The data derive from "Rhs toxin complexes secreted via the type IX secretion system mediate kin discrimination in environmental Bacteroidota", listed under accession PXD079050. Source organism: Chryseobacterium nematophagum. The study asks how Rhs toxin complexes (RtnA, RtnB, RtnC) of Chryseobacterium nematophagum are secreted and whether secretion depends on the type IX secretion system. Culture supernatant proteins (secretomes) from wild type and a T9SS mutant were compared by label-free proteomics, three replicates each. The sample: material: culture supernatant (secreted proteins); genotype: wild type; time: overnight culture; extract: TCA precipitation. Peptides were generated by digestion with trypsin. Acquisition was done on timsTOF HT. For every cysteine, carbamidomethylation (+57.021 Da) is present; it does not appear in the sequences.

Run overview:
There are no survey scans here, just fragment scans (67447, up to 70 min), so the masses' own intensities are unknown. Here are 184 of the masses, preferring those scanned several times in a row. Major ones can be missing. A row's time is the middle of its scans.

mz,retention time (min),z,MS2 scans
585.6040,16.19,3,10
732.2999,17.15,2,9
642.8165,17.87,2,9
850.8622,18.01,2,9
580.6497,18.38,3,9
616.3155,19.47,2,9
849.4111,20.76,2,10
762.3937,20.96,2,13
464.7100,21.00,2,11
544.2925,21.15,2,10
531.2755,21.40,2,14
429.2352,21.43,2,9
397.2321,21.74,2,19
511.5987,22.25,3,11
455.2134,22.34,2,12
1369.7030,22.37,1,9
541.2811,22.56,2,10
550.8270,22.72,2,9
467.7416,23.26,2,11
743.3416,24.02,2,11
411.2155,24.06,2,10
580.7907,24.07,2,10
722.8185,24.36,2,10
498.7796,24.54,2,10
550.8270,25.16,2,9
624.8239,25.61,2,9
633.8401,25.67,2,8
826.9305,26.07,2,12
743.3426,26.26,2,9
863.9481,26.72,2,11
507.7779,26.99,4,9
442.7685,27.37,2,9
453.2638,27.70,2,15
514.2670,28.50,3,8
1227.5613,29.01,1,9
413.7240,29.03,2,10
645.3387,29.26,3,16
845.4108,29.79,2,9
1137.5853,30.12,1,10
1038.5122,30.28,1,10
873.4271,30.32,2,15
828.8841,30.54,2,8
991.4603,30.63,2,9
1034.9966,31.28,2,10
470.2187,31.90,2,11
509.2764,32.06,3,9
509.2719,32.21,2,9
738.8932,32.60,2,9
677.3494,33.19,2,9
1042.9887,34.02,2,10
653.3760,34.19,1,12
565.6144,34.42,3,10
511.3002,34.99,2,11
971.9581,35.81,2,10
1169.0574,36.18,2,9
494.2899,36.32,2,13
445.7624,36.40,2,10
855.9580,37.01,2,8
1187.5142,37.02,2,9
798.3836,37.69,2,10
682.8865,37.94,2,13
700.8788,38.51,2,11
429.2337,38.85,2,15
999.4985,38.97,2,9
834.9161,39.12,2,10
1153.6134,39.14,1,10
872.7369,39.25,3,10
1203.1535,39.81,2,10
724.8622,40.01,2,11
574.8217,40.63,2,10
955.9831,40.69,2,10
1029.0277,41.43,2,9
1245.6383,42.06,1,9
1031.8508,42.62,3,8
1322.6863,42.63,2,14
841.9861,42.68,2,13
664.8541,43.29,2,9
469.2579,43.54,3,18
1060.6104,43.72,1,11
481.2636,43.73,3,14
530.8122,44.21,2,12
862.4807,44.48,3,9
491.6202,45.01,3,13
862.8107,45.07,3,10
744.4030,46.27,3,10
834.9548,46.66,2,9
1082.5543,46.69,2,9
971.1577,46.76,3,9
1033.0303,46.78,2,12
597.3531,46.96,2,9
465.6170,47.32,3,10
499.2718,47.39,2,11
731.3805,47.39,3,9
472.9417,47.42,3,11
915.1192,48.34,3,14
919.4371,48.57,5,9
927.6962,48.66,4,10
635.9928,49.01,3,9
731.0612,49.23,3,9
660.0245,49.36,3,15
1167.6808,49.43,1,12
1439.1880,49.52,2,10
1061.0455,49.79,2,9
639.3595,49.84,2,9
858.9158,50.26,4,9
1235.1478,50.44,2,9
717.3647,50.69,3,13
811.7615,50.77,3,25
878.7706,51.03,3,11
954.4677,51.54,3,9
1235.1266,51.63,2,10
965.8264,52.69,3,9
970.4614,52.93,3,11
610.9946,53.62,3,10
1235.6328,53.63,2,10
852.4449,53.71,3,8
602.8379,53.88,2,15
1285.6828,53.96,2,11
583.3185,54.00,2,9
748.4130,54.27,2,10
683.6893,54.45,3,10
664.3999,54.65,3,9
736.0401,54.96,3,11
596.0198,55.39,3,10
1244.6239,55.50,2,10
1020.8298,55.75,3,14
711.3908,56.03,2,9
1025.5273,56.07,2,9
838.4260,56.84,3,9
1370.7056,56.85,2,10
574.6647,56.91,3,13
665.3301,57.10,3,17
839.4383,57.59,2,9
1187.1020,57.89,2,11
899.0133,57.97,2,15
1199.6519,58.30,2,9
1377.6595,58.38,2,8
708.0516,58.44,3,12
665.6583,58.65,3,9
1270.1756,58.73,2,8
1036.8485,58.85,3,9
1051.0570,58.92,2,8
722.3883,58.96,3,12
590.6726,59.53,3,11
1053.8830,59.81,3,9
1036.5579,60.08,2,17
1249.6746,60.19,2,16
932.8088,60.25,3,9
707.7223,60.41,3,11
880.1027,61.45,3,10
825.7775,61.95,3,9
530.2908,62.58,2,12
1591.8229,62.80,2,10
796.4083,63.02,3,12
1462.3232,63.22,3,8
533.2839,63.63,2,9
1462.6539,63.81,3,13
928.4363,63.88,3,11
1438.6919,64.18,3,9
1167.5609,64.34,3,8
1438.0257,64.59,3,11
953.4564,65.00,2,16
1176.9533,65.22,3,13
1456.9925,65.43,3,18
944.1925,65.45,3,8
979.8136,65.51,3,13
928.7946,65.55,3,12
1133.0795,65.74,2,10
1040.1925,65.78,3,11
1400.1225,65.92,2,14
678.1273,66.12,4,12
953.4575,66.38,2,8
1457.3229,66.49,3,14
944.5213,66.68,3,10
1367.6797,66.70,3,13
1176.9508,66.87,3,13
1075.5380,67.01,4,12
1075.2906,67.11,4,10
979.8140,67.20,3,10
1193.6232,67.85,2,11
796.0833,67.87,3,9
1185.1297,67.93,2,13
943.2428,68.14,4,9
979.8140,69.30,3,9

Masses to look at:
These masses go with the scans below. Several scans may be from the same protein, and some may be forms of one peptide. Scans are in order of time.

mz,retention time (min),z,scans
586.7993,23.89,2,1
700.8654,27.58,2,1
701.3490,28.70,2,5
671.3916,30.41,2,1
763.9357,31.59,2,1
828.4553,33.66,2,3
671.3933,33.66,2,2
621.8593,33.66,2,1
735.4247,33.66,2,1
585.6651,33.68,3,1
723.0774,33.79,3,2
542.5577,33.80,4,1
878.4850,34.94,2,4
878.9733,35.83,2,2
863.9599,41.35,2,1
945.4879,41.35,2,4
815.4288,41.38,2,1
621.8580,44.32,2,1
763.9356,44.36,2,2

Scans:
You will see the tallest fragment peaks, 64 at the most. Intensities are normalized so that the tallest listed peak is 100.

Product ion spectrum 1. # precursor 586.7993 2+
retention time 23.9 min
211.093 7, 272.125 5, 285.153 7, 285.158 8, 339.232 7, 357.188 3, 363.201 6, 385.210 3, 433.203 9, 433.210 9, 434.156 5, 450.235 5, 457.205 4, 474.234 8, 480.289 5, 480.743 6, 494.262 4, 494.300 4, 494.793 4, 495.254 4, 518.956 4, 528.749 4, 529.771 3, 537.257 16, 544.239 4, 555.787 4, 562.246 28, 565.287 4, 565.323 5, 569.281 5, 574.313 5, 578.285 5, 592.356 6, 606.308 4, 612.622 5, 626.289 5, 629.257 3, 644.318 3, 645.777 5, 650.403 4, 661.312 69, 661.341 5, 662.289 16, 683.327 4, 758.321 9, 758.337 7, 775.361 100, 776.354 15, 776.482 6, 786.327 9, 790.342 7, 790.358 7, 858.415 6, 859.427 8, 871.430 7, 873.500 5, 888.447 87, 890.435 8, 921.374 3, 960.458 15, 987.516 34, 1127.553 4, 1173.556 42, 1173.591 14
What each peak is: 433.20 (y4), 562.25 (y5), 661.31 (y6), 775.36 (y7), 888.45 (y8), 987.52 (y9), 494.26 (y9^2+), 285.15 (b3), 544.24 (y5-H2O), 758.34 (y7-NH3), 871.43 (y8-NH3), 495.25 (b5-NH3), 578.29 (prec-NH3^2+)
Interpretation: GQVINVEGNDK
Chance of being right: 99%
Lower-ranked matches: n/a
From: T9SS C-terminal target domain-containing protein (D1632_00030, A0A3M7LGI3)

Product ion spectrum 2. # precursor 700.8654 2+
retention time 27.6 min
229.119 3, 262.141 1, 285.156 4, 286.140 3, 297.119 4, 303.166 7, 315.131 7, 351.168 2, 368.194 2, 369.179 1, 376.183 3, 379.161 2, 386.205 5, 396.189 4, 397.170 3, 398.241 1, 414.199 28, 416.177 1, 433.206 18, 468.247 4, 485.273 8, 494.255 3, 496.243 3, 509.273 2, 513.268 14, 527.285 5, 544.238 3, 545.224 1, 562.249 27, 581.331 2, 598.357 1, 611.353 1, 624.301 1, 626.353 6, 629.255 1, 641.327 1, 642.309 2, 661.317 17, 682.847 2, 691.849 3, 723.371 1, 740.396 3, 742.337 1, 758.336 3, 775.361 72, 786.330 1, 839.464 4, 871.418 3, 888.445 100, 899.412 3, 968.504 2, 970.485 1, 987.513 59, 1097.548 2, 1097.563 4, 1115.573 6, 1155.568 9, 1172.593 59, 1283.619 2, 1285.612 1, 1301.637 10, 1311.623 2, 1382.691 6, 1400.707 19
Against scan 1, the neutral mass is about 228.13 Da heavier. Recurring here: scan 1's y4, y5, y6, y7, y8, y9 and y9^2+.
What each peak is: 262.14 (y2), 376.18 (y3), 433.21 (y4), 562.25 (y5), 661.32 (y6), 775.36 (y7), 888.45 (y8), 987.51 (y9), 494.26 (y9^2+), 1115.57 (y10), 1172.59 (y11), 1301.64 (y12), 229.12 (b2), 286.14 (b3), 414.20 (b4), 513.27 (b5), 626.35 (b6), 740.40 (b7), 839.46 (b8), 968.50 (b9), 416.18 (y4-NH3), 544.24 (y5-H2O), 545.22 (y5-NH3), 758.34 (y7-NH3), 871.42 (y8-NH3), 970.49 (y9-NH3), 1097.56 (y10-H2O), 1155.57 (y11-NH3), 1283.62 (y12-H2O), 396.19 (b4-H2O), 397.17 (b4-NH3), 496.24 (b5-NH3), 723.37 (b7-NH3), 386.21 (a4), 485.27 (a5), 598.36 (a6), 691.85 (prec-H2O^2+), 1400.71 (prec), 285.16 (GQV internal), 297.12 (EGQ-H2O internal), 315.13 (EGQ internal), 398.24 (GQVI internal)
Interpretation: VEGQVINVEGNDK
Chance of being right: 90%
Lower-ranked matches: n/a
From: T9SS C-terminal target domain-containing protein (D1632_00030, A0A3M7LGI3)

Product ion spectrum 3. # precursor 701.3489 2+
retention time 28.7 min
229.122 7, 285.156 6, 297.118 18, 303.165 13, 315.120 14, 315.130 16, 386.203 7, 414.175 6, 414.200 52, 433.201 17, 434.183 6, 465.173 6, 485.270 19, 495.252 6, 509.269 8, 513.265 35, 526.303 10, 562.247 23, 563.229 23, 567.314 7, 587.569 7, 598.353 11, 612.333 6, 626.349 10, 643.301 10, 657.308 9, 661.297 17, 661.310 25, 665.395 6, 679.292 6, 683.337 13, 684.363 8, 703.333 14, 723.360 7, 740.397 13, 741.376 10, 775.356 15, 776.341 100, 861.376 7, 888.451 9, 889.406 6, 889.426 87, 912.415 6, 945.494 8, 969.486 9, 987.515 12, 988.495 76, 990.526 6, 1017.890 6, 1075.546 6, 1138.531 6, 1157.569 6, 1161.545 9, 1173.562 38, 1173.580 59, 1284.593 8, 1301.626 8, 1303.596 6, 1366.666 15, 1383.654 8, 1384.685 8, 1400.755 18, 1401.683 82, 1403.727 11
Against scan 2, this peptide measures about 0.97 Da heavier. The peaks in common include that scan's b2, b4, b5, b6, y4, y5 and y6. Shifted by that mass: that scan's b7 to 741.38, b9 to 969.49, y7 to 776.34, y8 to 889.43, y9 to 988.50.
What each peak is: 433.20 (y4), 562.25 (y5), 661.31 (y6), 776.34 (y7), 889.43 (y8), 988.50 (y9), 1173.58 (y11), 229.12 (b2), 414.20 (b4), 513.27 (b5), 626.35 (b6), 741.38 (b7), 969.49 (b9), 643.30 (y6-H2O), 1284.59 (y12-H2O), 495.25 (b5-H2O), 723.36 (b7-H2O), 386.20 (a4), 485.27 (a5), 598.35 (a6), 1401.68 (prec), 285.16 (GQV internal), 297.12 (EGQ-H2O internal), 315.13 (EGQ internal)
Interpretation: VEGQVIN[+0.9840]VEGNDK
Chance of being right: 99%
Lower-ranked matches: n/a
From: T9SS C-terminal target domain-containing protein (D1632_00030, A0A3M7LGI3)

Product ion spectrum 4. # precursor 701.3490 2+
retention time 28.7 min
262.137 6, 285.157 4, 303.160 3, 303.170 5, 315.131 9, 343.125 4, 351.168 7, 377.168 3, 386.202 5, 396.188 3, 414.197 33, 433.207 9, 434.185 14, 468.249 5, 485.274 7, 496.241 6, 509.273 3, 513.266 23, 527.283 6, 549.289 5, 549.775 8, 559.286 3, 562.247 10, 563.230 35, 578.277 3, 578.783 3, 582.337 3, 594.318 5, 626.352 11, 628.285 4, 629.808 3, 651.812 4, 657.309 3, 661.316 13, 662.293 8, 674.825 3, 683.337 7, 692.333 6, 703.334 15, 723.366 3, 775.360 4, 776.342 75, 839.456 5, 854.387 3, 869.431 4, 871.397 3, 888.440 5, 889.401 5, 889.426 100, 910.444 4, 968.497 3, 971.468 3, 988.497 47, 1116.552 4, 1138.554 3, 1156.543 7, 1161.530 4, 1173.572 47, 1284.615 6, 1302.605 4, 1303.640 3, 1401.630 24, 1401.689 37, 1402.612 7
Same precursor as scan 3 and at about the same time. A modification may sit on another residue here, which would move the fragments between the two sites. Shared peaks include that scan's b4, b5, b6, y7, y8, y9 and y11.
What each peak is: 262.14 (y2), 377.17 (y3), 434.19 (y4), 563.23 (y5), 662.29 (y6), 776.34 (y7), 889.43 (y8), 988.50 (y9), 1116.55 (y10), 1173.57 (y11), 1302.61 (y12), 651.81 (y12^2+), 414.20 (b4), 513.27 (b5), 626.35 (b6), 839.46 (b8), 968.50 (b9), 971.47 (y9-NH3), 549.78 (y10-H2O^2+), 1156.54 (y11-NH3), 578.28 (y11-H2O^2+), 578.78 (y11-NH3^2+), 1284.62 (y12-H2O), 396.19 (b4-H2O), 496.24 (b5-NH3), 723.37 (b7-NH3), 386.20 (a4), 485.27 (a5), 692.33 (prec-H2O^2+), 1401.69 (prec), 285.16 (GQV internal), 315.13 (EGQ internal)
Interpretation: VEGQVINVEGN[+0.9840]DK
Chance of being right: 98%
Lower-ranked matches: n/a
From: T9SS C-terminal target domain-containing protein (D1632_00030, A0A3M7LGI3)

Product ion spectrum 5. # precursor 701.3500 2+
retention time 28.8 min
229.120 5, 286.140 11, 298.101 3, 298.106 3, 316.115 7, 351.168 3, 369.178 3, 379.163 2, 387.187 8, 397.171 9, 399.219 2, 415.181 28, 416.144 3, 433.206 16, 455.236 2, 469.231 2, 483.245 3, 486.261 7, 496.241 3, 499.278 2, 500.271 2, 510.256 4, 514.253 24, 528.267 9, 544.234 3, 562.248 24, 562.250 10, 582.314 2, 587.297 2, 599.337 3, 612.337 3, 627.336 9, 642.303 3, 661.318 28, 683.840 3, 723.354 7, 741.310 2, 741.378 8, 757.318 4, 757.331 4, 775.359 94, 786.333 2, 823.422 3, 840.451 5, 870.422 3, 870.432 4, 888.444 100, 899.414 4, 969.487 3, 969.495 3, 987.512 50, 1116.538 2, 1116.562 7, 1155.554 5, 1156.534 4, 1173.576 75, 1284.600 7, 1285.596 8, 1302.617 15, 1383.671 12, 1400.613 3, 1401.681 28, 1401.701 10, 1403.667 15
Same precursor as scan 4 and at about the same time. A modification may sit on another residue here, which would move the fragments between the two sites. Recurring here: that scan's y10, y11 and y12.
What each peak is: 433.21 (y4), 562.25 (y5), 661.32 (y6), 775.36 (y7), 888.44 (y8), 987.51 (y9), 1116.56 (y10), 1173.58 (y11), 587.30 (y11^2+), 1302.62 (y12), 229.12 (b2), 286.14 (b3), 415.18 (b4), 514.25 (b5), 627.34 (b6), 741.38 (b7), 840.45 (b8), 969.49 (b9), 544.23 (y5-H2O), 870.43 (y8-H2O), 969.50 (y9-H2O), 1155.55 (y11-H2O), 1284.60 (y12-H2O), 1285.60 (y12-NH3), 397.17 (b4-H2O), 496.24 (b5-H2O), 823.42 (b8-NH3), 387.19 (a4), 599.34 (a6), 1401.68 (prec), 298.11 (EGQ[+0.9840]-H2O internal), 316.12 (EGQ[+0.9840] internal), 416.14 (EGND internal)
Interpretation: VEGQ[+0.9840]VINVEGNDK
Chance of being right: 99%
Lower-ranked matches: n/a
From: T9SS C-terminal target domain-containing protein (D1632_00030, A0A3M7LGI3)

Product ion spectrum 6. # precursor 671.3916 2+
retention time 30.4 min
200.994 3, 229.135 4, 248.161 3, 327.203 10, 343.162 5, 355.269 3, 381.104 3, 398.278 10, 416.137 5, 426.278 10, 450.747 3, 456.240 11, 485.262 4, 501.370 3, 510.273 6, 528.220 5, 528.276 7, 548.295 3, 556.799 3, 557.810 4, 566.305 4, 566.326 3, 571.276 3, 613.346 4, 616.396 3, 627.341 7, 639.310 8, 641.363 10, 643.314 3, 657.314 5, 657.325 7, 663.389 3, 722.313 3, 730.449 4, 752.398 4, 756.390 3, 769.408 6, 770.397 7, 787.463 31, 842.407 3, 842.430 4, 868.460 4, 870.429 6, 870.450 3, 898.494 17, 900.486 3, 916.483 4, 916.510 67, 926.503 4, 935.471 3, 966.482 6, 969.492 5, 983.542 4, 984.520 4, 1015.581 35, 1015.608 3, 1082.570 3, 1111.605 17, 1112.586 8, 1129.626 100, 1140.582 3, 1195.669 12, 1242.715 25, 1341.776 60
What each peak is: 501.37 (y4), 616.40 (y5), 730.45 (y6), 787.46 (y7), 916.51 (y8), 1015.58 (y9), 1129.63 (y10), 1242.72 (y11), 327.20 (b3), 426.28 (b4), 969.49 (b9), 485.26 (b9^2+), 1082.57 (b10), 1195.67 (b11), 355.27 (y3-H2O), 898.49 (y8-H2O), 1111.61 (y10-H2O), 1112.59 (y10-NH3), 556.80 (y10-NH3^2+), 613.35 (y11-NH3^2+), 398.28 (a4), 1341.78 (prec), 343.16 (NVE internal)
Interpretation: VINVEGNDKILK
Chance of being right: 99%
Lower-ranked matches: n/a
From: T9SS C-terminal target domain-containing protein (D1632_00030, A0A3M7LGI3)

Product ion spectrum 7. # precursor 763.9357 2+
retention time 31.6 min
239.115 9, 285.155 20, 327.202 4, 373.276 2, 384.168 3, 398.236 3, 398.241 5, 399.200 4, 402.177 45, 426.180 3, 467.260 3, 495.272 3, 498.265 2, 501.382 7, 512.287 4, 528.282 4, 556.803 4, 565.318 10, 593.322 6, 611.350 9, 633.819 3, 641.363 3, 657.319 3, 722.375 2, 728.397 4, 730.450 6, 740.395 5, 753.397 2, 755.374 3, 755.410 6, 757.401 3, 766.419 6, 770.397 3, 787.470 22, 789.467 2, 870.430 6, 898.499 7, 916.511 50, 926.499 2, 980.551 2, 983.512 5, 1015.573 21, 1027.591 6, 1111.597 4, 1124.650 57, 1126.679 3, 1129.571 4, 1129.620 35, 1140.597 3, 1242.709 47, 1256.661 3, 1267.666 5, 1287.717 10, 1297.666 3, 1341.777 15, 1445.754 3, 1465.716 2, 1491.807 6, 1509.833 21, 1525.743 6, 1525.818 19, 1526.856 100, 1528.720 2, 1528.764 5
Compared with scan 6, the neutral mass is about 185.09 Da heavier. The peaks in common include that scan's y4, y6, y7, y8, y9, y10 and y11. Shifted by that mass: that scan's b3 to 512.29 (b5 here), b10 to 1267.67 (b12 here).
What each peak is: 373.28 (y3), 501.38 (y4), 730.45 (y6), 787.47 (y7), 916.51 (y8), 1015.57 (y9), 1129.62 (y10), 565.32 (y10^2+), 1242.71 (y11), 1341.78 (y12), 285.16 (b3), 398.24 (b4), 512.29 (b5), 611.35 (b6), 740.40 (b7), 1267.67 (b12), 898.50 (y8-H2O), 1111.60 (y10-H2O), 556.80 (y10-NH3^2+), 722.38 (b7-H2O), 755.41 (prec-NH3^2+), 1526.86 (prec), 327.20 (VIN internal)
Interpretation: GQVINVEGNDKILK
Chance of being right: 99%
Lower-ranked matches: n/a
From: T9SS C-terminal target domain-containing protein (D1632_00030, A0A3M7LGI3)

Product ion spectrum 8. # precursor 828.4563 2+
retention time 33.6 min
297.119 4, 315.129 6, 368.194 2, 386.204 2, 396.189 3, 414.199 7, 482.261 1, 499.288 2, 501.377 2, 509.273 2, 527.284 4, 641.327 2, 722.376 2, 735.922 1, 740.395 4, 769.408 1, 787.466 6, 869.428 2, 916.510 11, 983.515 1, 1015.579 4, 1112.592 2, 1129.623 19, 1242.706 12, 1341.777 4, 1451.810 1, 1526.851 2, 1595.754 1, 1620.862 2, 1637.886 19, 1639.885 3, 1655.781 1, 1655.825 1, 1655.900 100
Against scan 7, the neutral mass is about 129.04 Da heavier. Shared peaks include that scan's y4, y7, y8, y9, y10, y11 and y12. Moved by the same mass: scan 7's b3 to 414.20 (b4 here), b4 to 527.28 (b5 here), b5 to 641.33 (b6 here), b6 to 740.40 (b7 here), b7 to 869.43 (b8 here).
What each peak is: 501.38 (y4), 787.47 (y7), 916.51 (y8), 1015.58 (y9), 1129.62 (y10), 1242.71 (y11), 1341.78 (y12), 1526.85 (y14), 315.13 (b3), 414.20 (b4), 527.28 (b5), 641.33 (b6), 740.40 (b7), 869.43 (b8), 499.29 (y9-H2O^2+), 1112.59 (y10-NH3), 1451.81 (y13-H2O), 297.12 (b3-H2O), 396.19 (b4-H2O), 509.27 (b5-H2O), 722.38 (b7-H2O), 386.20 (a4), 1655.90 (prec)
Interpretation: EGQVINVEGNDKILK
Chance of being right: 99%
Lower-ranked matches: n/a
From: T9SS C-terminal target domain-containing protein (D1632_00030, A0A3M7LGI3)

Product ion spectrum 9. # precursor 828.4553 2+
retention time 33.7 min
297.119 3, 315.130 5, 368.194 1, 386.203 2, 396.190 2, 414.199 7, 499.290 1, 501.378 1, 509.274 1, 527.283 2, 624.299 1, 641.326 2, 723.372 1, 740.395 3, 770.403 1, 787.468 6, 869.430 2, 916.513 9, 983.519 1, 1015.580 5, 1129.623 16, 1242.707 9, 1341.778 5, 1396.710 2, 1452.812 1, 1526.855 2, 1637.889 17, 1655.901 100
The same precursor as scan 8 and at about the same time. Recurring here: scan 8's y4, y7, y8, y9, y10, y11, y12 and y14.
What each peak is: 501.38 (y4), 787.47 (y7), 916.51 (y8), 1015.58 (y9), 1129.62 (y10), 1242.71 (y11), 1341.78 (y12), 1526.86 (y14), 315.13 (b3), 414.20 (b4), 527.28 (b5), 641.33 (b6), 740.40 (b7), 869.43 (b8), 1396.71 (b13), 499.29 (y9-H2O^2+), 1452.81 (y13-NH3), 297.12 (b3-H2O), 396.19 (b4-H2O), 509.27 (b5-H2O), 624.30 (b6-NH3), 723.37 (b7-NH3), 386.20 (a4), 1655.90 (prec)
Interpretation: EGQVINVEGNDKILK
Chance of being right: 99%
Lower-ranked matches: n/a
From: T9SS C-terminal target domain-containing protein (D1632_00030, A0A3M7LGI3)

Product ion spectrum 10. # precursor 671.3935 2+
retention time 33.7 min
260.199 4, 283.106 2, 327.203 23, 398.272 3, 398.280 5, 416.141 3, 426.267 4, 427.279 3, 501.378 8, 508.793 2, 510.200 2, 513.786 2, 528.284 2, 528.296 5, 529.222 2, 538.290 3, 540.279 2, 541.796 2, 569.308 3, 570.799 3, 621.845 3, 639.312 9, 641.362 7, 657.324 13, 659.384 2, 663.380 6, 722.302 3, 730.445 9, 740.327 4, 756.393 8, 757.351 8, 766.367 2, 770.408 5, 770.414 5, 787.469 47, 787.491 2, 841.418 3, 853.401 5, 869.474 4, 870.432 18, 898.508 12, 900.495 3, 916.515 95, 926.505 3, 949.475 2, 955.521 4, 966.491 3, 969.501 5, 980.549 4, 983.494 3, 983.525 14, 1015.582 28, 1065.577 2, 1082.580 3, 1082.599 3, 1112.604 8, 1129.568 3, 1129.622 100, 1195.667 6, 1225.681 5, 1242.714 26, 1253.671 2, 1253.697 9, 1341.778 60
Same precursor as scan 6, but 3 min later. The peaks in common include scan 6's b11, y4, y6, y7, y8, y9, y10 and y11.
What each peak is: 260.20 (y2), 501.38 (y4), 730.45 (y6), 787.47 (y7), 916.52 (y8), 1015.58 (y9), 1129.62 (y10), 1242.71 (y11), 621.85 (y11^2+), 327.20 (b3), 426.27 (b4), 841.42 (b8), 969.50 (b9), 1082.58 (b10), 541.80 (b10^2+), 1195.67 (b11), 898.51 (y8-H2O), 1112.60 (y10-NH3), 1225.68 (y11-NH3), 538.29 (b5-NH3), 1065.58 (b10-NH3), 398.28 (a4), 1341.78 (prec), 416.14 (EGND internal)
Interpretation: VINVEGNDKILK
Chance of being right: 99%
Lower-ranked matches: n/a
From: T9SS C-terminal target domain-containing protein (D1632_00030, A0A3M7LGI3)

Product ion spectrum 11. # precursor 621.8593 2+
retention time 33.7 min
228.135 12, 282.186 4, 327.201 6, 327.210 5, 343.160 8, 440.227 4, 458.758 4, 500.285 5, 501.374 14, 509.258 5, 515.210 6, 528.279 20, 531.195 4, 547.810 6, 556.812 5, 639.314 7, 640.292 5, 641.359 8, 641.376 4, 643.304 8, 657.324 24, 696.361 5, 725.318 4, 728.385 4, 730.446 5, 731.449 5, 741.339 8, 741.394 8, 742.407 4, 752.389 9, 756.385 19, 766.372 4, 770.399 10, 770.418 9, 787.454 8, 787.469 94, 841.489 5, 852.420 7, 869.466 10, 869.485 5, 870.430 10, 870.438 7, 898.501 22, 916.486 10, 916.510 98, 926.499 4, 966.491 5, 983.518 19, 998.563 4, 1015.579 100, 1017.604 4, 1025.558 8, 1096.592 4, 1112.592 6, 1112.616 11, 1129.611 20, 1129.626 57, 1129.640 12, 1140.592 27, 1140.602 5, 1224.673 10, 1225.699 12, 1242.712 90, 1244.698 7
Against scan 6, this peptide measures about 99.06 Da lighter. The peaks in common include that scan's y4, y6, y7, y8, y9 and y10. Moved by the same mass: that scan's b3 to 228.14 (b2 here), b9 to 870.43 (b8 here), b10 to 983.52 (b9 here), b11 to 1096.59 (b10 here).
What each peak is: 501.37 (y4), 730.45 (y6), 787.47 (y7), 916.51 (y8), 458.76 (y8^2+), 1015.58 (y9), 1129.63 (y10), 228.14 (b2), 327.20 (b3), 870.43 (b8), 983.52 (b9), 1096.59 (b10), 898.50 (y8-H2O), 998.56 (y9-NH3), 1112.59 (y10-NH3), 725.32 (b7-NH3), 852.42 (b8-H2O), 966.49 (b9-NH3), 1242.71 (prec), 343.16 (NVE internal)
Interpretation: INVEGNDKILK
Chance of being right: 99%
Lower-ranked matches: n/a
From: T9SS C-terminal target domain-containing protein (D1632_00030, A0A3M7LGI3)

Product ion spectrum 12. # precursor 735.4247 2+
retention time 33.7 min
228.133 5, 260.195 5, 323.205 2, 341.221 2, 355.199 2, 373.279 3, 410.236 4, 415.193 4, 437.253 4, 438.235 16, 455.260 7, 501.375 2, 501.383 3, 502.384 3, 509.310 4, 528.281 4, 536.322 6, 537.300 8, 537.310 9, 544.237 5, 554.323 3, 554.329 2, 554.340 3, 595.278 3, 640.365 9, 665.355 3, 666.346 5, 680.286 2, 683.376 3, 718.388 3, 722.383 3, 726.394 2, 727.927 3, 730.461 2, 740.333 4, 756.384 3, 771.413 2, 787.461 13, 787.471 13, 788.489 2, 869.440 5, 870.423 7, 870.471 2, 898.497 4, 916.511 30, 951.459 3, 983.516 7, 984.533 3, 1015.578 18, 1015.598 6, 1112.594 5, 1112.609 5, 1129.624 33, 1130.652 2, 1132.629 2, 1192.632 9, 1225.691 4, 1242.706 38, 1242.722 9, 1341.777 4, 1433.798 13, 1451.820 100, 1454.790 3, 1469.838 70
Relative to scan 7, this peptide measures about 57.02 Da lighter. Recurring here: that scan's y3, y4, y7, y8, y9, y10, y11 and y12. Moved by the same mass: scan 7's b3 to 228.13 (b2 here), b4 to 341.22 (b3 here), b5 to 455.26 (b4 here), b6 to 554.33 (b5 here), b7 to 683.38 (b6 here).
What each peak is: 260.20 (y2), 373.28 (y3), 501.38 (y4), 787.47 (y7), 916.51 (y8), 1015.58 (y9), 1129.62 (y10), 1242.71 (y11), 1341.78 (y12), 228.13 (b2), 341.22 (b3), 455.26 (b4), 554.33 (b5), 683.38 (b6), 898.50 (y8-H2O), 1112.59 (y10-NH3), 1225.69 (y11-NH3), 323.21 (b3-H2O), 437.25 (b4-H2O), 438.24 (b4-NH3), 536.32 (b5-H2O), 537.30 (b5-NH3), 665.36 (b6-H2O), 666.35 (b6-NH3), 722.38 (b7-H2O), 951.46 (b9-H2O), 1192.63 (b11-H2O), 1469.84 (prec), 415.19 (GNDK internal)
Interpretation: QVINVEGNDKILK
Chance of being right: 99%
Lower-ranked matches: n/a
From: T9SS C-terminal target domain-containing protein (D1632_00030, A0A3M7LGI3)

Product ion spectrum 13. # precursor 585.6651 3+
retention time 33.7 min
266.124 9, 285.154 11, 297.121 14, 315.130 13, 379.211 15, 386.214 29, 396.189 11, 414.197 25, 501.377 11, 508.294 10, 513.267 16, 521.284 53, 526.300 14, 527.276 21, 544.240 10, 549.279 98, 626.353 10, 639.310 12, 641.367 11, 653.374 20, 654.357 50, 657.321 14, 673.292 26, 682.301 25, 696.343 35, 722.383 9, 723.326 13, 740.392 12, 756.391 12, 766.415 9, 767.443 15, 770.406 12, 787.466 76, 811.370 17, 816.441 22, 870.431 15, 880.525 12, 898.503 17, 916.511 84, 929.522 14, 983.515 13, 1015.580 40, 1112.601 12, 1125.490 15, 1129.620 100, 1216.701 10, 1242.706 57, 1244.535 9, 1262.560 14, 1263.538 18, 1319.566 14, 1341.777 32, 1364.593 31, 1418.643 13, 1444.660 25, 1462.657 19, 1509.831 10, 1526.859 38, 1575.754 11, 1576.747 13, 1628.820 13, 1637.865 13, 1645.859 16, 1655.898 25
Relative to scan 8, this peptide measures about 99.08 Da heavier. Shared peaks include scan 8's y4, y7, y8, y9, y10, y11, y12 and y14. Moved by the same mass: scan 8's b3 to 414.20 (b4 here), b4 to 513.27 (b5 here), b5 to 626.35 (b6 here), b6 to 740.39 (b7 here).
What each peak is: 501.38 (y4), 787.47 (y7), 916.51 (y8), 1015.58 (y9), 508.29 (y9^2+), 1129.62 (y10), 1242.71 (y11), 1341.78 (y12), 1526.86 (y14), 1655.90 (y15), 414.20 (b4), 513.27 (b5), 626.35 (b6), 740.39 (b7), 898.50 (y8-H2O), 1112.60 (y10-NH3), 1509.83 (y14-NH3), 396.19 (b4-H2O), 722.38 (b7-H2O), 285.15 (GQV internal), 297.12 (EGQ-H2O internal), 315.13 (EGQ internal)
Interpretation: VEGQVINVEGNDKILK
Chance of being right: 99%
Lower-ranked matches: n/a
From: T9SS C-terminal target domain-containing protein (D1632_00030, A0A3M7LGI3)

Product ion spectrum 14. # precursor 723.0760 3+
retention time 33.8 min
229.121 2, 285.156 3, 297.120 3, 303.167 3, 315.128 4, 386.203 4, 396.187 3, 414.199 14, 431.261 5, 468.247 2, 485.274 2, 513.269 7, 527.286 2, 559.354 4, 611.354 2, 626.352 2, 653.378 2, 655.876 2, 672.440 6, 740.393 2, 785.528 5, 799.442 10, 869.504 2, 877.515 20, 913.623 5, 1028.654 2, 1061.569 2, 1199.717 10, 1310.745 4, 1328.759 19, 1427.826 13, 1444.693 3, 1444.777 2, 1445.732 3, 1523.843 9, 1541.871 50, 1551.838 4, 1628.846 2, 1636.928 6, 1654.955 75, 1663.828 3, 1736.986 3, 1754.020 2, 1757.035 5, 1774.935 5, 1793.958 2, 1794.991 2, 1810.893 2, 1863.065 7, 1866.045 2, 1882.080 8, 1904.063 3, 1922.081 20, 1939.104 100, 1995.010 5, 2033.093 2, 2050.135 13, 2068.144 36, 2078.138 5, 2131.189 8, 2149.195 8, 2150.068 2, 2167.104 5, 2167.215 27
Compared with scan 13, the neutral mass is about 412.23 Da heavier. Shared peaks include that scan's b4, b5, b6 and b7. Shifted by that mass: that scan's y4 to 913.62 (y8 here), y7 to 1199.72 (y11 here), y8 to 1328.76 (y12 here), y9 to 1427.83 (y13 here), y10 to 1541.87 (y14 here).
What each peak is: 431.26 (y4), 559.35 (y5), 672.44 (y6), 785.53 (y7), 913.62 (y8), 1028.65 (y9), 1199.72 (y11), 1328.76 (y12), 1427.83 (y13), 1541.87 (y14), 1654.96 (y15), 1754.02 (y16), 877.52 (y16^2+), 1882.08 (y17), 1939.10 (y18), 2068.14 (y19), 229.12 (b2), 414.20 (b4), 513.27 (b5), 626.35 (b6), 740.39 (b7), 1310.75 (y12-H2O), 655.88 (y12-H2O^2+), 1523.84 (y14-H2O), 1636.93 (y15-H2O), 1922.08 (y18-NH3), 2050.14 (y19-H2O), 396.19 (b4-H2O), 386.20 (a4), 485.27 (a5), 2167.22 (prec), 285.16 (GQV internal), 297.12 (EGQ-H2O internal), 315.13 (EGQ internal)
Interpretation: VEGQVINVEGNDKILKGNLK
Chance of being right: 99%
Lower-ranked matches: n/a
From: T9SS C-terminal target domain-containing protein (D1632_00030, A0A3M7LGI3)

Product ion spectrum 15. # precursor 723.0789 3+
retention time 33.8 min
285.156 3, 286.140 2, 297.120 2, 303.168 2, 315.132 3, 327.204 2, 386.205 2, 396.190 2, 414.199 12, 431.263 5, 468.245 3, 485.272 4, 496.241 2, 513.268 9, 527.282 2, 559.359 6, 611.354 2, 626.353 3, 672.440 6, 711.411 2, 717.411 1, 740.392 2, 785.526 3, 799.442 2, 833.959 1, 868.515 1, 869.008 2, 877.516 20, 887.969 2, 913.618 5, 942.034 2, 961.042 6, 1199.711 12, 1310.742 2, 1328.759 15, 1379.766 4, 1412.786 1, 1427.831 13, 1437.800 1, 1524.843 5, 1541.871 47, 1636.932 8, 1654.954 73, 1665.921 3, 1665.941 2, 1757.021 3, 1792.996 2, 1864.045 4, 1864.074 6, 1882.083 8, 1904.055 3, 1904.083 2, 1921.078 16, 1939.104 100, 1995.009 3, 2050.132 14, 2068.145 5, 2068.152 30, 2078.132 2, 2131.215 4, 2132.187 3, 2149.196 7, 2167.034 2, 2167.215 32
Same precursor as scan 14 and at about the same time. Shared peaks include scan 14's y12, y13, y14, y15, y16^2+, y17, y18 and y19.
What each peak is: 431.26 (y4), 559.36 (y5), 672.44 (y6), 785.53 (y7), 913.62 (y8), 1199.71 (y11), 1328.76 (y12), 1427.83 (y13), 1541.87 (y14), 1654.95 (y15), 877.52 (y16^2+), 1882.08 (y17), 1939.10 (y18), 2068.15 (y19), 286.14 (b3), 414.20 (b4), 513.27 (b5), 626.35 (b6), 740.39 (b7), 1310.74 (y12-H2O), 1524.84 (y14-NH3), 1636.93 (y15-H2O), 868.52 (y16-H2O^2+), 869.01 (y16-NH3^2+), 1864.07 (y17-H2O), 1921.08 (y18-H2O), 961.04 (y18-H2O^2+), 2050.13 (y19-H2O), 396.19 (b4-H2O), 496.24 (b5-NH3), 386.21 (a4), 485.27 (a5), 2167.22 (prec), 285.16 (GQV internal), 297.12 (EGQ-H2O internal), 315.13 (EGQ internal), 327.20 (VIN internal)
Interpretation: VEGQVINVEGNDKILKGNLK
Chance of being right: 99%
Lower-ranked matches: n/a
From: T9SS C-terminal target domain-containing protein (D1632_00030, A0A3M7LGI3)

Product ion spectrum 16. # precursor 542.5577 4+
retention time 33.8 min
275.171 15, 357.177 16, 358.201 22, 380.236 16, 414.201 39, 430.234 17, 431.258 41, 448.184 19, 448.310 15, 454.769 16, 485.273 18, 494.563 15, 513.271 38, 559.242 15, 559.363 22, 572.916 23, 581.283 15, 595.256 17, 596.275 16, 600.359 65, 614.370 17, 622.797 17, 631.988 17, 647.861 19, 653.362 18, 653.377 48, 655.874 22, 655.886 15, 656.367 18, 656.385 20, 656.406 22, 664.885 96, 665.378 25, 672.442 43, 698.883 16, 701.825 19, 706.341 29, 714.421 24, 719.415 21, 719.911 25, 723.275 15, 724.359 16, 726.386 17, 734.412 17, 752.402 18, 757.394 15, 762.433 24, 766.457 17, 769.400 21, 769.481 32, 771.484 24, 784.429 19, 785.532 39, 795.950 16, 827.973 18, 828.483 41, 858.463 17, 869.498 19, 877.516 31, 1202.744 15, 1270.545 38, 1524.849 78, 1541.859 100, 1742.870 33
Same neutral mass as scan 14, in a different charge state and at about the same time. Shared peaks include that scan's b4, b5, y4, y5, y6, y7, y14 and y16^2+.
What each peak is: 431.26 (y4), 559.36 (y5), 672.44 (y6), 785.53 (y7), 600.36 (y11^2+), 664.89 (y12^2+), 714.42 (y13^2+), 1541.86 (y14), 827.97 (y15^2+), 877.52 (y16^2+), 414.20 (b4), 513.27 (b5), 655.87 (y12-H2O^2+), 656.37 (y12-NH3^2+), 1524.85 (y14-NH3), 762.43 (y14-H2O^2+), 485.27 (a5)
Interpretation: VEGQVINVEGNDKILKGNLK
Chance of being right: 99%
Lower-ranked matches: n/a
From: T9SS C-terminal target domain-containing protein (D1632_00030, A0A3M7LGI3)

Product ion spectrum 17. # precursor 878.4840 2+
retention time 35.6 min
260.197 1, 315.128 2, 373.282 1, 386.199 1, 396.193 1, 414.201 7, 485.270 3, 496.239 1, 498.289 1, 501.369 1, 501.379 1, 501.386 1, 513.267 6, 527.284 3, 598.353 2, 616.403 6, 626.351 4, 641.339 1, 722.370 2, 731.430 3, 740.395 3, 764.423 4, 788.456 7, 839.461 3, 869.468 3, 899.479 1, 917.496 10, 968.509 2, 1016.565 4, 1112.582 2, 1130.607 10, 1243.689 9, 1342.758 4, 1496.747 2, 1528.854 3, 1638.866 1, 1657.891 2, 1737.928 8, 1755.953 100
Against scan 13, this peptide measures about 0.98 Da heavier. Recurring here: that scan's b4, b5, b6, b7 and y4. Shifted by that mass: that scan's y7 to 788.46, y8 to 917.50, y9 to 1016.57, y10 to 1130.61, y11 to 1243.69.
What each peak is: 260.20 (y2), 373.28 (y3), 501.38 (y4), 616.40 (y5), 731.43 (y6), 788.46 (y7), 917.50 (y8), 1016.57 (y9), 1130.61 (y10), 1243.69 (y11), 1342.76 (y12), 764.42 (y14^2+), 414.20 (b4), 513.27 (b5), 626.35 (b6), 740.40 (b7), 839.46 (b8), 968.51 (b9), 899.48 (y8-H2O), 1638.87 (y15-H2O), 396.19 (b4-H2O), 496.24 (b5-NH3), 485.27 (a5), 598.35 (a6), 869.47 (prec-H2O^2+), 1755.95 (prec), 315.13 (EGQ internal)
Interpretation: VEGQVINVEGN[+0.9840]DKILK
Chance of being right: 99%
Lower-ranked matches: n/a
From: T9SS C-terminal target domain-containing protein (D1632_00030, A0A3M7LGI3)

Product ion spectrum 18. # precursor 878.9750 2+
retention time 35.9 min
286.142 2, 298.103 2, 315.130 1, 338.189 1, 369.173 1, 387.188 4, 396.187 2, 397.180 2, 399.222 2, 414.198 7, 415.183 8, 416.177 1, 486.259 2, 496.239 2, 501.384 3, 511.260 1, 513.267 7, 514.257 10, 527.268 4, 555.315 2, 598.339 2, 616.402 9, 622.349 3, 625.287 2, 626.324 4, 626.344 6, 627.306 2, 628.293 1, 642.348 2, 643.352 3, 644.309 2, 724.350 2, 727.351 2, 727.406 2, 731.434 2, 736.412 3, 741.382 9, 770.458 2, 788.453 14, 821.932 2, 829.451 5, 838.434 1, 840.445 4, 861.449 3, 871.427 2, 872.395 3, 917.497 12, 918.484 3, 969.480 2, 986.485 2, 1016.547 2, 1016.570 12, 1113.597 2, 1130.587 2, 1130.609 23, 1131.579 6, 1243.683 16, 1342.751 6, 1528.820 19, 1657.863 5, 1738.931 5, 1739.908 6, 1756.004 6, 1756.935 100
Compared with scan 17, this peptide measures about 0.98 Da heavier. The peaks in common include that scan's y5, y6, y7, y8, y9, y10, y11 and y12. Moved by the same mass: scan 17's b4 to 415.18, b5 to 514.26, b7 to 741.38, b8 to 840.45, b9 to 969.48.
What each peak is: 501.38 (y4), 616.40 (y5), 731.43 (y6), 788.45 (y7), 917.50 (y8), 1016.57 (y9), 1130.61 (y10), 1243.68 (y11), 622.35 (y11^2+), 1342.75 (y12), 736.41 (y13^2+), 1528.82 (y14), 1657.86 (y15), 829.45 (y15^2+), 286.14 (b3), 415.18 (b4), 514.26 (b5), 741.38 (b7), 840.45 (b8), 969.48 (b9), 1113.60 (y10-NH3), 727.41 (y13-H2O^2+), 397.18 (b4-H2O), 496.24 (b5-H2O), 724.35 (b7-NH3), 387.19 (a4), 486.26 (a5), 1756.94 (prec), 399.22 (GQ[+0.9840]VI internal), 416.18 (GN[+0.9840]DK internal)
Interpretation: VEGQ[+0.9840]VINVEGN[+0.9840]DKILK
Chance of being right: 98%
Lower-ranked matches: n/a
From: T9SS C-terminal target domain-containing protein (D1632_00030, A0A3M7LGI3)

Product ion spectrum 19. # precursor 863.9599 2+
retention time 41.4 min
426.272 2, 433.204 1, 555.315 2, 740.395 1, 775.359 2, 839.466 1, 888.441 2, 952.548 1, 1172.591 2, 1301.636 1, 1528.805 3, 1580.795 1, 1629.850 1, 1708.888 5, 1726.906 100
Compared with scan 2, the neutral mass is about 326.19 Da heavier. Shared peaks include scan 2's y4, y7, y8, y11 and y12. Moved by the same mass: that scan's b2 to 555.32 (b5 here), b4 to 740.40 (b7 here), b5 to 839.47 (b8 here), b6 to 952.55 (b9 here).
What each peak is: 433.20 (y4), 775.36 (y7), 888.44 (y8), 1172.59 (y11), 1301.64 (y12), 1528.81 (y14), 1629.85 (y15), 426.27 (b4), 555.32 (b5), 740.40 (b7), 839.47 (b8), 952.55 (b9), 1580.80 (b15), 1726.91 (prec)
Interpretation: PTKVEGQVINVEGNDK
Chance of being right: 99%
Lower-ranked matches: n/a
From: T9SS C-terminal target domain-containing protein (D1632_00030, A0A3M7LGI3)

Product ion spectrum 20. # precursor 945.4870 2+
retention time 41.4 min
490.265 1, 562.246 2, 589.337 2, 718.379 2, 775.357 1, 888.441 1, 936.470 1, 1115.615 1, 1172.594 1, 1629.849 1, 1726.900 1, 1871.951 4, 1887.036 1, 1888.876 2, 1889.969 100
Against scan 19, this peptide measures about 163.05 Da heavier. Recurring here: that scan's y7, y8, y11 and y15. Moved by the same mass: that scan's b4 to 589.34 (b5 here), b5 to 718.38 (b6 here), b9 to 1115.62 (b10 here).
What each peak is: 562.25 (y5), 775.36 (y7), 888.44 (y8), 1172.59 (y11), 1629.85 (y15), 1726.90 (y16), 490.27 (b4), 589.34 (b5), 718.38 (b6), 1115.62 (b10), 936.47 (prec-H2O^2+), 1889.97 (prec)
Interpretation: YPTKVEGQVINVEGNDK
Chance of being right: 90%
Lower-ranked matches: n/a
From: T9SS C-terminal target domain-containing protein (D1632_00030, A0A3M7LGI3)

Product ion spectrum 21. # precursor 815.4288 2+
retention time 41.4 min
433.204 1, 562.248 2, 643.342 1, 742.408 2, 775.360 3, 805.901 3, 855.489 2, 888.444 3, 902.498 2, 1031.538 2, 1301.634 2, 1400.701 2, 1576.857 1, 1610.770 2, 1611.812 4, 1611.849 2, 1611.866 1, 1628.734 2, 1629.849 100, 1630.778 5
Against scan 19, this peptide measures about 97.06 Da lighter. The peaks in common include scan 19's y4, y7, y8 and y12. Moved by the same mass: that scan's b7 to 643.34 (b6 here), b8 to 742.41 (b7 here), b9 to 855.49 (b8 here).
What each peak is: 433.20 (y4), 562.25 (y5), 775.36 (y7), 888.44 (y8), 1301.63 (y12), 1400.70 (y13), 643.34 (b6), 742.41 (b7), 855.49 (b8), 1629.85 (prec)
Interpretation: TKVEGQVINVEGNDK
Chance of being right: 90%
Lower-ranked matches: n/a
From: T9SS C-terminal target domain-containing protein (D1632_00030, A0A3M7LGI3)

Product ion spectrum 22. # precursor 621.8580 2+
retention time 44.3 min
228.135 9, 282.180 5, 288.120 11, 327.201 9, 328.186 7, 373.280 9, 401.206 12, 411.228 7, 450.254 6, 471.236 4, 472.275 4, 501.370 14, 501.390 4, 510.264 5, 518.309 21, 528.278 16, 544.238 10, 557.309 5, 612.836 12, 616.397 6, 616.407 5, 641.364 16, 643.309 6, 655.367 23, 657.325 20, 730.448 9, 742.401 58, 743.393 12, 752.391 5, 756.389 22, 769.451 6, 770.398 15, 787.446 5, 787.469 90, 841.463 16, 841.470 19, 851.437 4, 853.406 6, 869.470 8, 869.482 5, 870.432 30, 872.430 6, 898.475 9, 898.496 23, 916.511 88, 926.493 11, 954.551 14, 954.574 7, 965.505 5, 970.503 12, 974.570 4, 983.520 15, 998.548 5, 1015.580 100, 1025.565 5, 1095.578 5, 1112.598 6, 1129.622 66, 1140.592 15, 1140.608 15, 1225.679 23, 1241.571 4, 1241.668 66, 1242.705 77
The same precursor as scan 11, but 11 min later. Recurring here: scan 11's b8, b9, y4, y6, y7, y8, y9 and y10.
What each peak is: 373.28 (y3), 501.37 (y4), 616.41 (y5), 730.45 (y6), 787.47 (y7), 916.51 (y8), 1015.58 (y9), 1129.62 (y10), 228.14 (b2), 327.20 (b3), 870.43 (b8), 983.52 (b9), 769.45 (y7-H2O), 898.50 (y8-H2O), 998.55 (y9-NH3), 1112.60 (y10-NH3), 853.41 (b8-NH3), 965.51 (b9-H2O), 1242.71 (prec)
Interpretation: INVEGNDKILK
Chance of being right: 99%
Lower-ranked matches: n/a
From: T9SS C-terminal target domain-containing protein (D1632_00030, A0A3M7LGI3)

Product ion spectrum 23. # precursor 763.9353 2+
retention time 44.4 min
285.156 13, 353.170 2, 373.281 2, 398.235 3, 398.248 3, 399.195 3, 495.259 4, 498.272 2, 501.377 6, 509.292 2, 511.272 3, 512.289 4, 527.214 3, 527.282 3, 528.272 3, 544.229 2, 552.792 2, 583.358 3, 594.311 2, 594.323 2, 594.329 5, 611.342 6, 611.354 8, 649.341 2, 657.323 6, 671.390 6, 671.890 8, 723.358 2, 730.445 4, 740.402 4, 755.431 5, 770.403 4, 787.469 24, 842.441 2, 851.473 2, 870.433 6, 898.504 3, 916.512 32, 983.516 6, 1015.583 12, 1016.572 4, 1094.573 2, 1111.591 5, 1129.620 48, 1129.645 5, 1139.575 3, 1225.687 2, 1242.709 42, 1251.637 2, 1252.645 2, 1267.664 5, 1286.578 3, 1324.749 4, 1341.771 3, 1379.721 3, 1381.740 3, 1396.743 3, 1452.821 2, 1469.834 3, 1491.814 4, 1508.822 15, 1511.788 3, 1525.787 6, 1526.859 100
Same precursor as scan 7, but 13 min later. The peaks in common include scan 7's y4, y6, y7, y8, y9, y10, y11 and y12.
What each peak is: 373.28 (y3), 501.38 (y4), 730.45 (y6), 787.47 (y7), 916.51 (y8), 1015.58 (y9), 1129.62 (y10), 1242.71 (y11), 1341.77 (y12), 671.39 (y12^2+), 1469.83 (y13), 285.16 (b3), 398.24 (b4), 512.29 (b5), 611.35 (b6), 740.40 (b7), 1267.66 (b12), 898.50 (y8-H2O), 1225.69 (y11-NH3), 1324.75 (y12-NH3), 1452.82 (y13-NH3), 495.26 (b5-NH3), 594.32 (b6-NH3), 583.36 (a6), 1526.86 (prec), 671.89 (y12^2+ iso1)
Interpretation: GQVINVEGNDKILK
Chance of being right: 99%
Lower-ranked matches: n/a
From: T9SS C-terminal target domain-containing protein (D1632_00030, A0A3M7LGI3)

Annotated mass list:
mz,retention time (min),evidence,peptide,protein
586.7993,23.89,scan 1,GQVINVEGNDK,T9SS C-terminal target domain-containing protein (A0A3M7LGI3)
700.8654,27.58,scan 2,VEGQVINVEGNDK,T9SS C-terminal target domain-containing protein (A0A3M7LGI3)
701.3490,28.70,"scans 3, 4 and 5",VEGQ[+0.9840]VINVEGNDK,T9SS C-terminal target domain-containing protein (A0A3M7LGI3)
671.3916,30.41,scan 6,VINVEGNDKILK,T9SS C-terminal target domain-containing protein (A0A3M7LGI3)
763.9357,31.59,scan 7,GQVINVEGNDKILK,T9SS C-terminal target domain-containing protein (A0A3M7LGI3)
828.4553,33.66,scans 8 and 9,EGQVINVEGNDKILK,T9SS C-terminal target domain-containing protein (A0A3M7LGI3)
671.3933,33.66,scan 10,VINVEGNDKILK,T9SS C-terminal target domain-containing protein (A0A3M7LGI3)
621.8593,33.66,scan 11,INVEGNDKILK,T9SS C-terminal target domain-containing protein (A0A3M7LGI3)
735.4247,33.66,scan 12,QVINVEGNDKILK,T9SS C-terminal target domain-containing protein (A0A3M7LGI3)
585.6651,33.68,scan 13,VEGQVINVEGNDKILK,T9SS C-terminal target domain-containing protein (A0A3M7LGI3)
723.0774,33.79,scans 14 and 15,VEGQVINVEGNDKILKGNLK,T9SS C-terminal target domain-containing protein (A0A3M7LGI3)
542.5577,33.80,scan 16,VEGQVINVEGNDKILKGNLK,T9SS C-terminal target domain-containing protein (A0A3M7LGI3)
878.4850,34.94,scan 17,VEGQVINVEGN[+0.9840]DKILK,T9SS C-terminal target domain-containing protein (A0A3M7LGI3)
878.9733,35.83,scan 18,VEGQ[+0.9840]VINVEGN[+0.9840]DKILK,T9SS C-terminal target domain-containing protein (A0A3M7LGI3)
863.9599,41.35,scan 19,PTKVEGQVINVEGNDK,T9SS C-terminal target domain-containing protein (A0A3M7LGI3)
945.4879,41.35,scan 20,YPTKVEGQVINVEGNDK,T9SS C-terminal target domain-containing protein (A0A3M7LGI3)
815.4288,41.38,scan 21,TKVEGQVINVEGNDK,T9SS C-terminal target domain-containing protein (A0A3M7LGI3)
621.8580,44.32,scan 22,INVEGNDKILK,T9SS C-terminal target domain-containing protein (A0A3M7LGI3)
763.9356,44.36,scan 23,GQVINVEGNDKILK,T9SS C-terminal target domain-containing protein (A0A3M7LGI3)

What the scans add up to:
- Scans 1, 2, 3, 4, 5, 6, 7, 8, 9, 10, 11, 12, 13, 14, 15, 16, 17, 18, 19, 20, 21, 22 and 23: 12 peptides of T9SS C-terminal target domain-containing protein (D1632_00030, A0A3M7LGI3). These scans cover residues 307-330 of its 388 residues.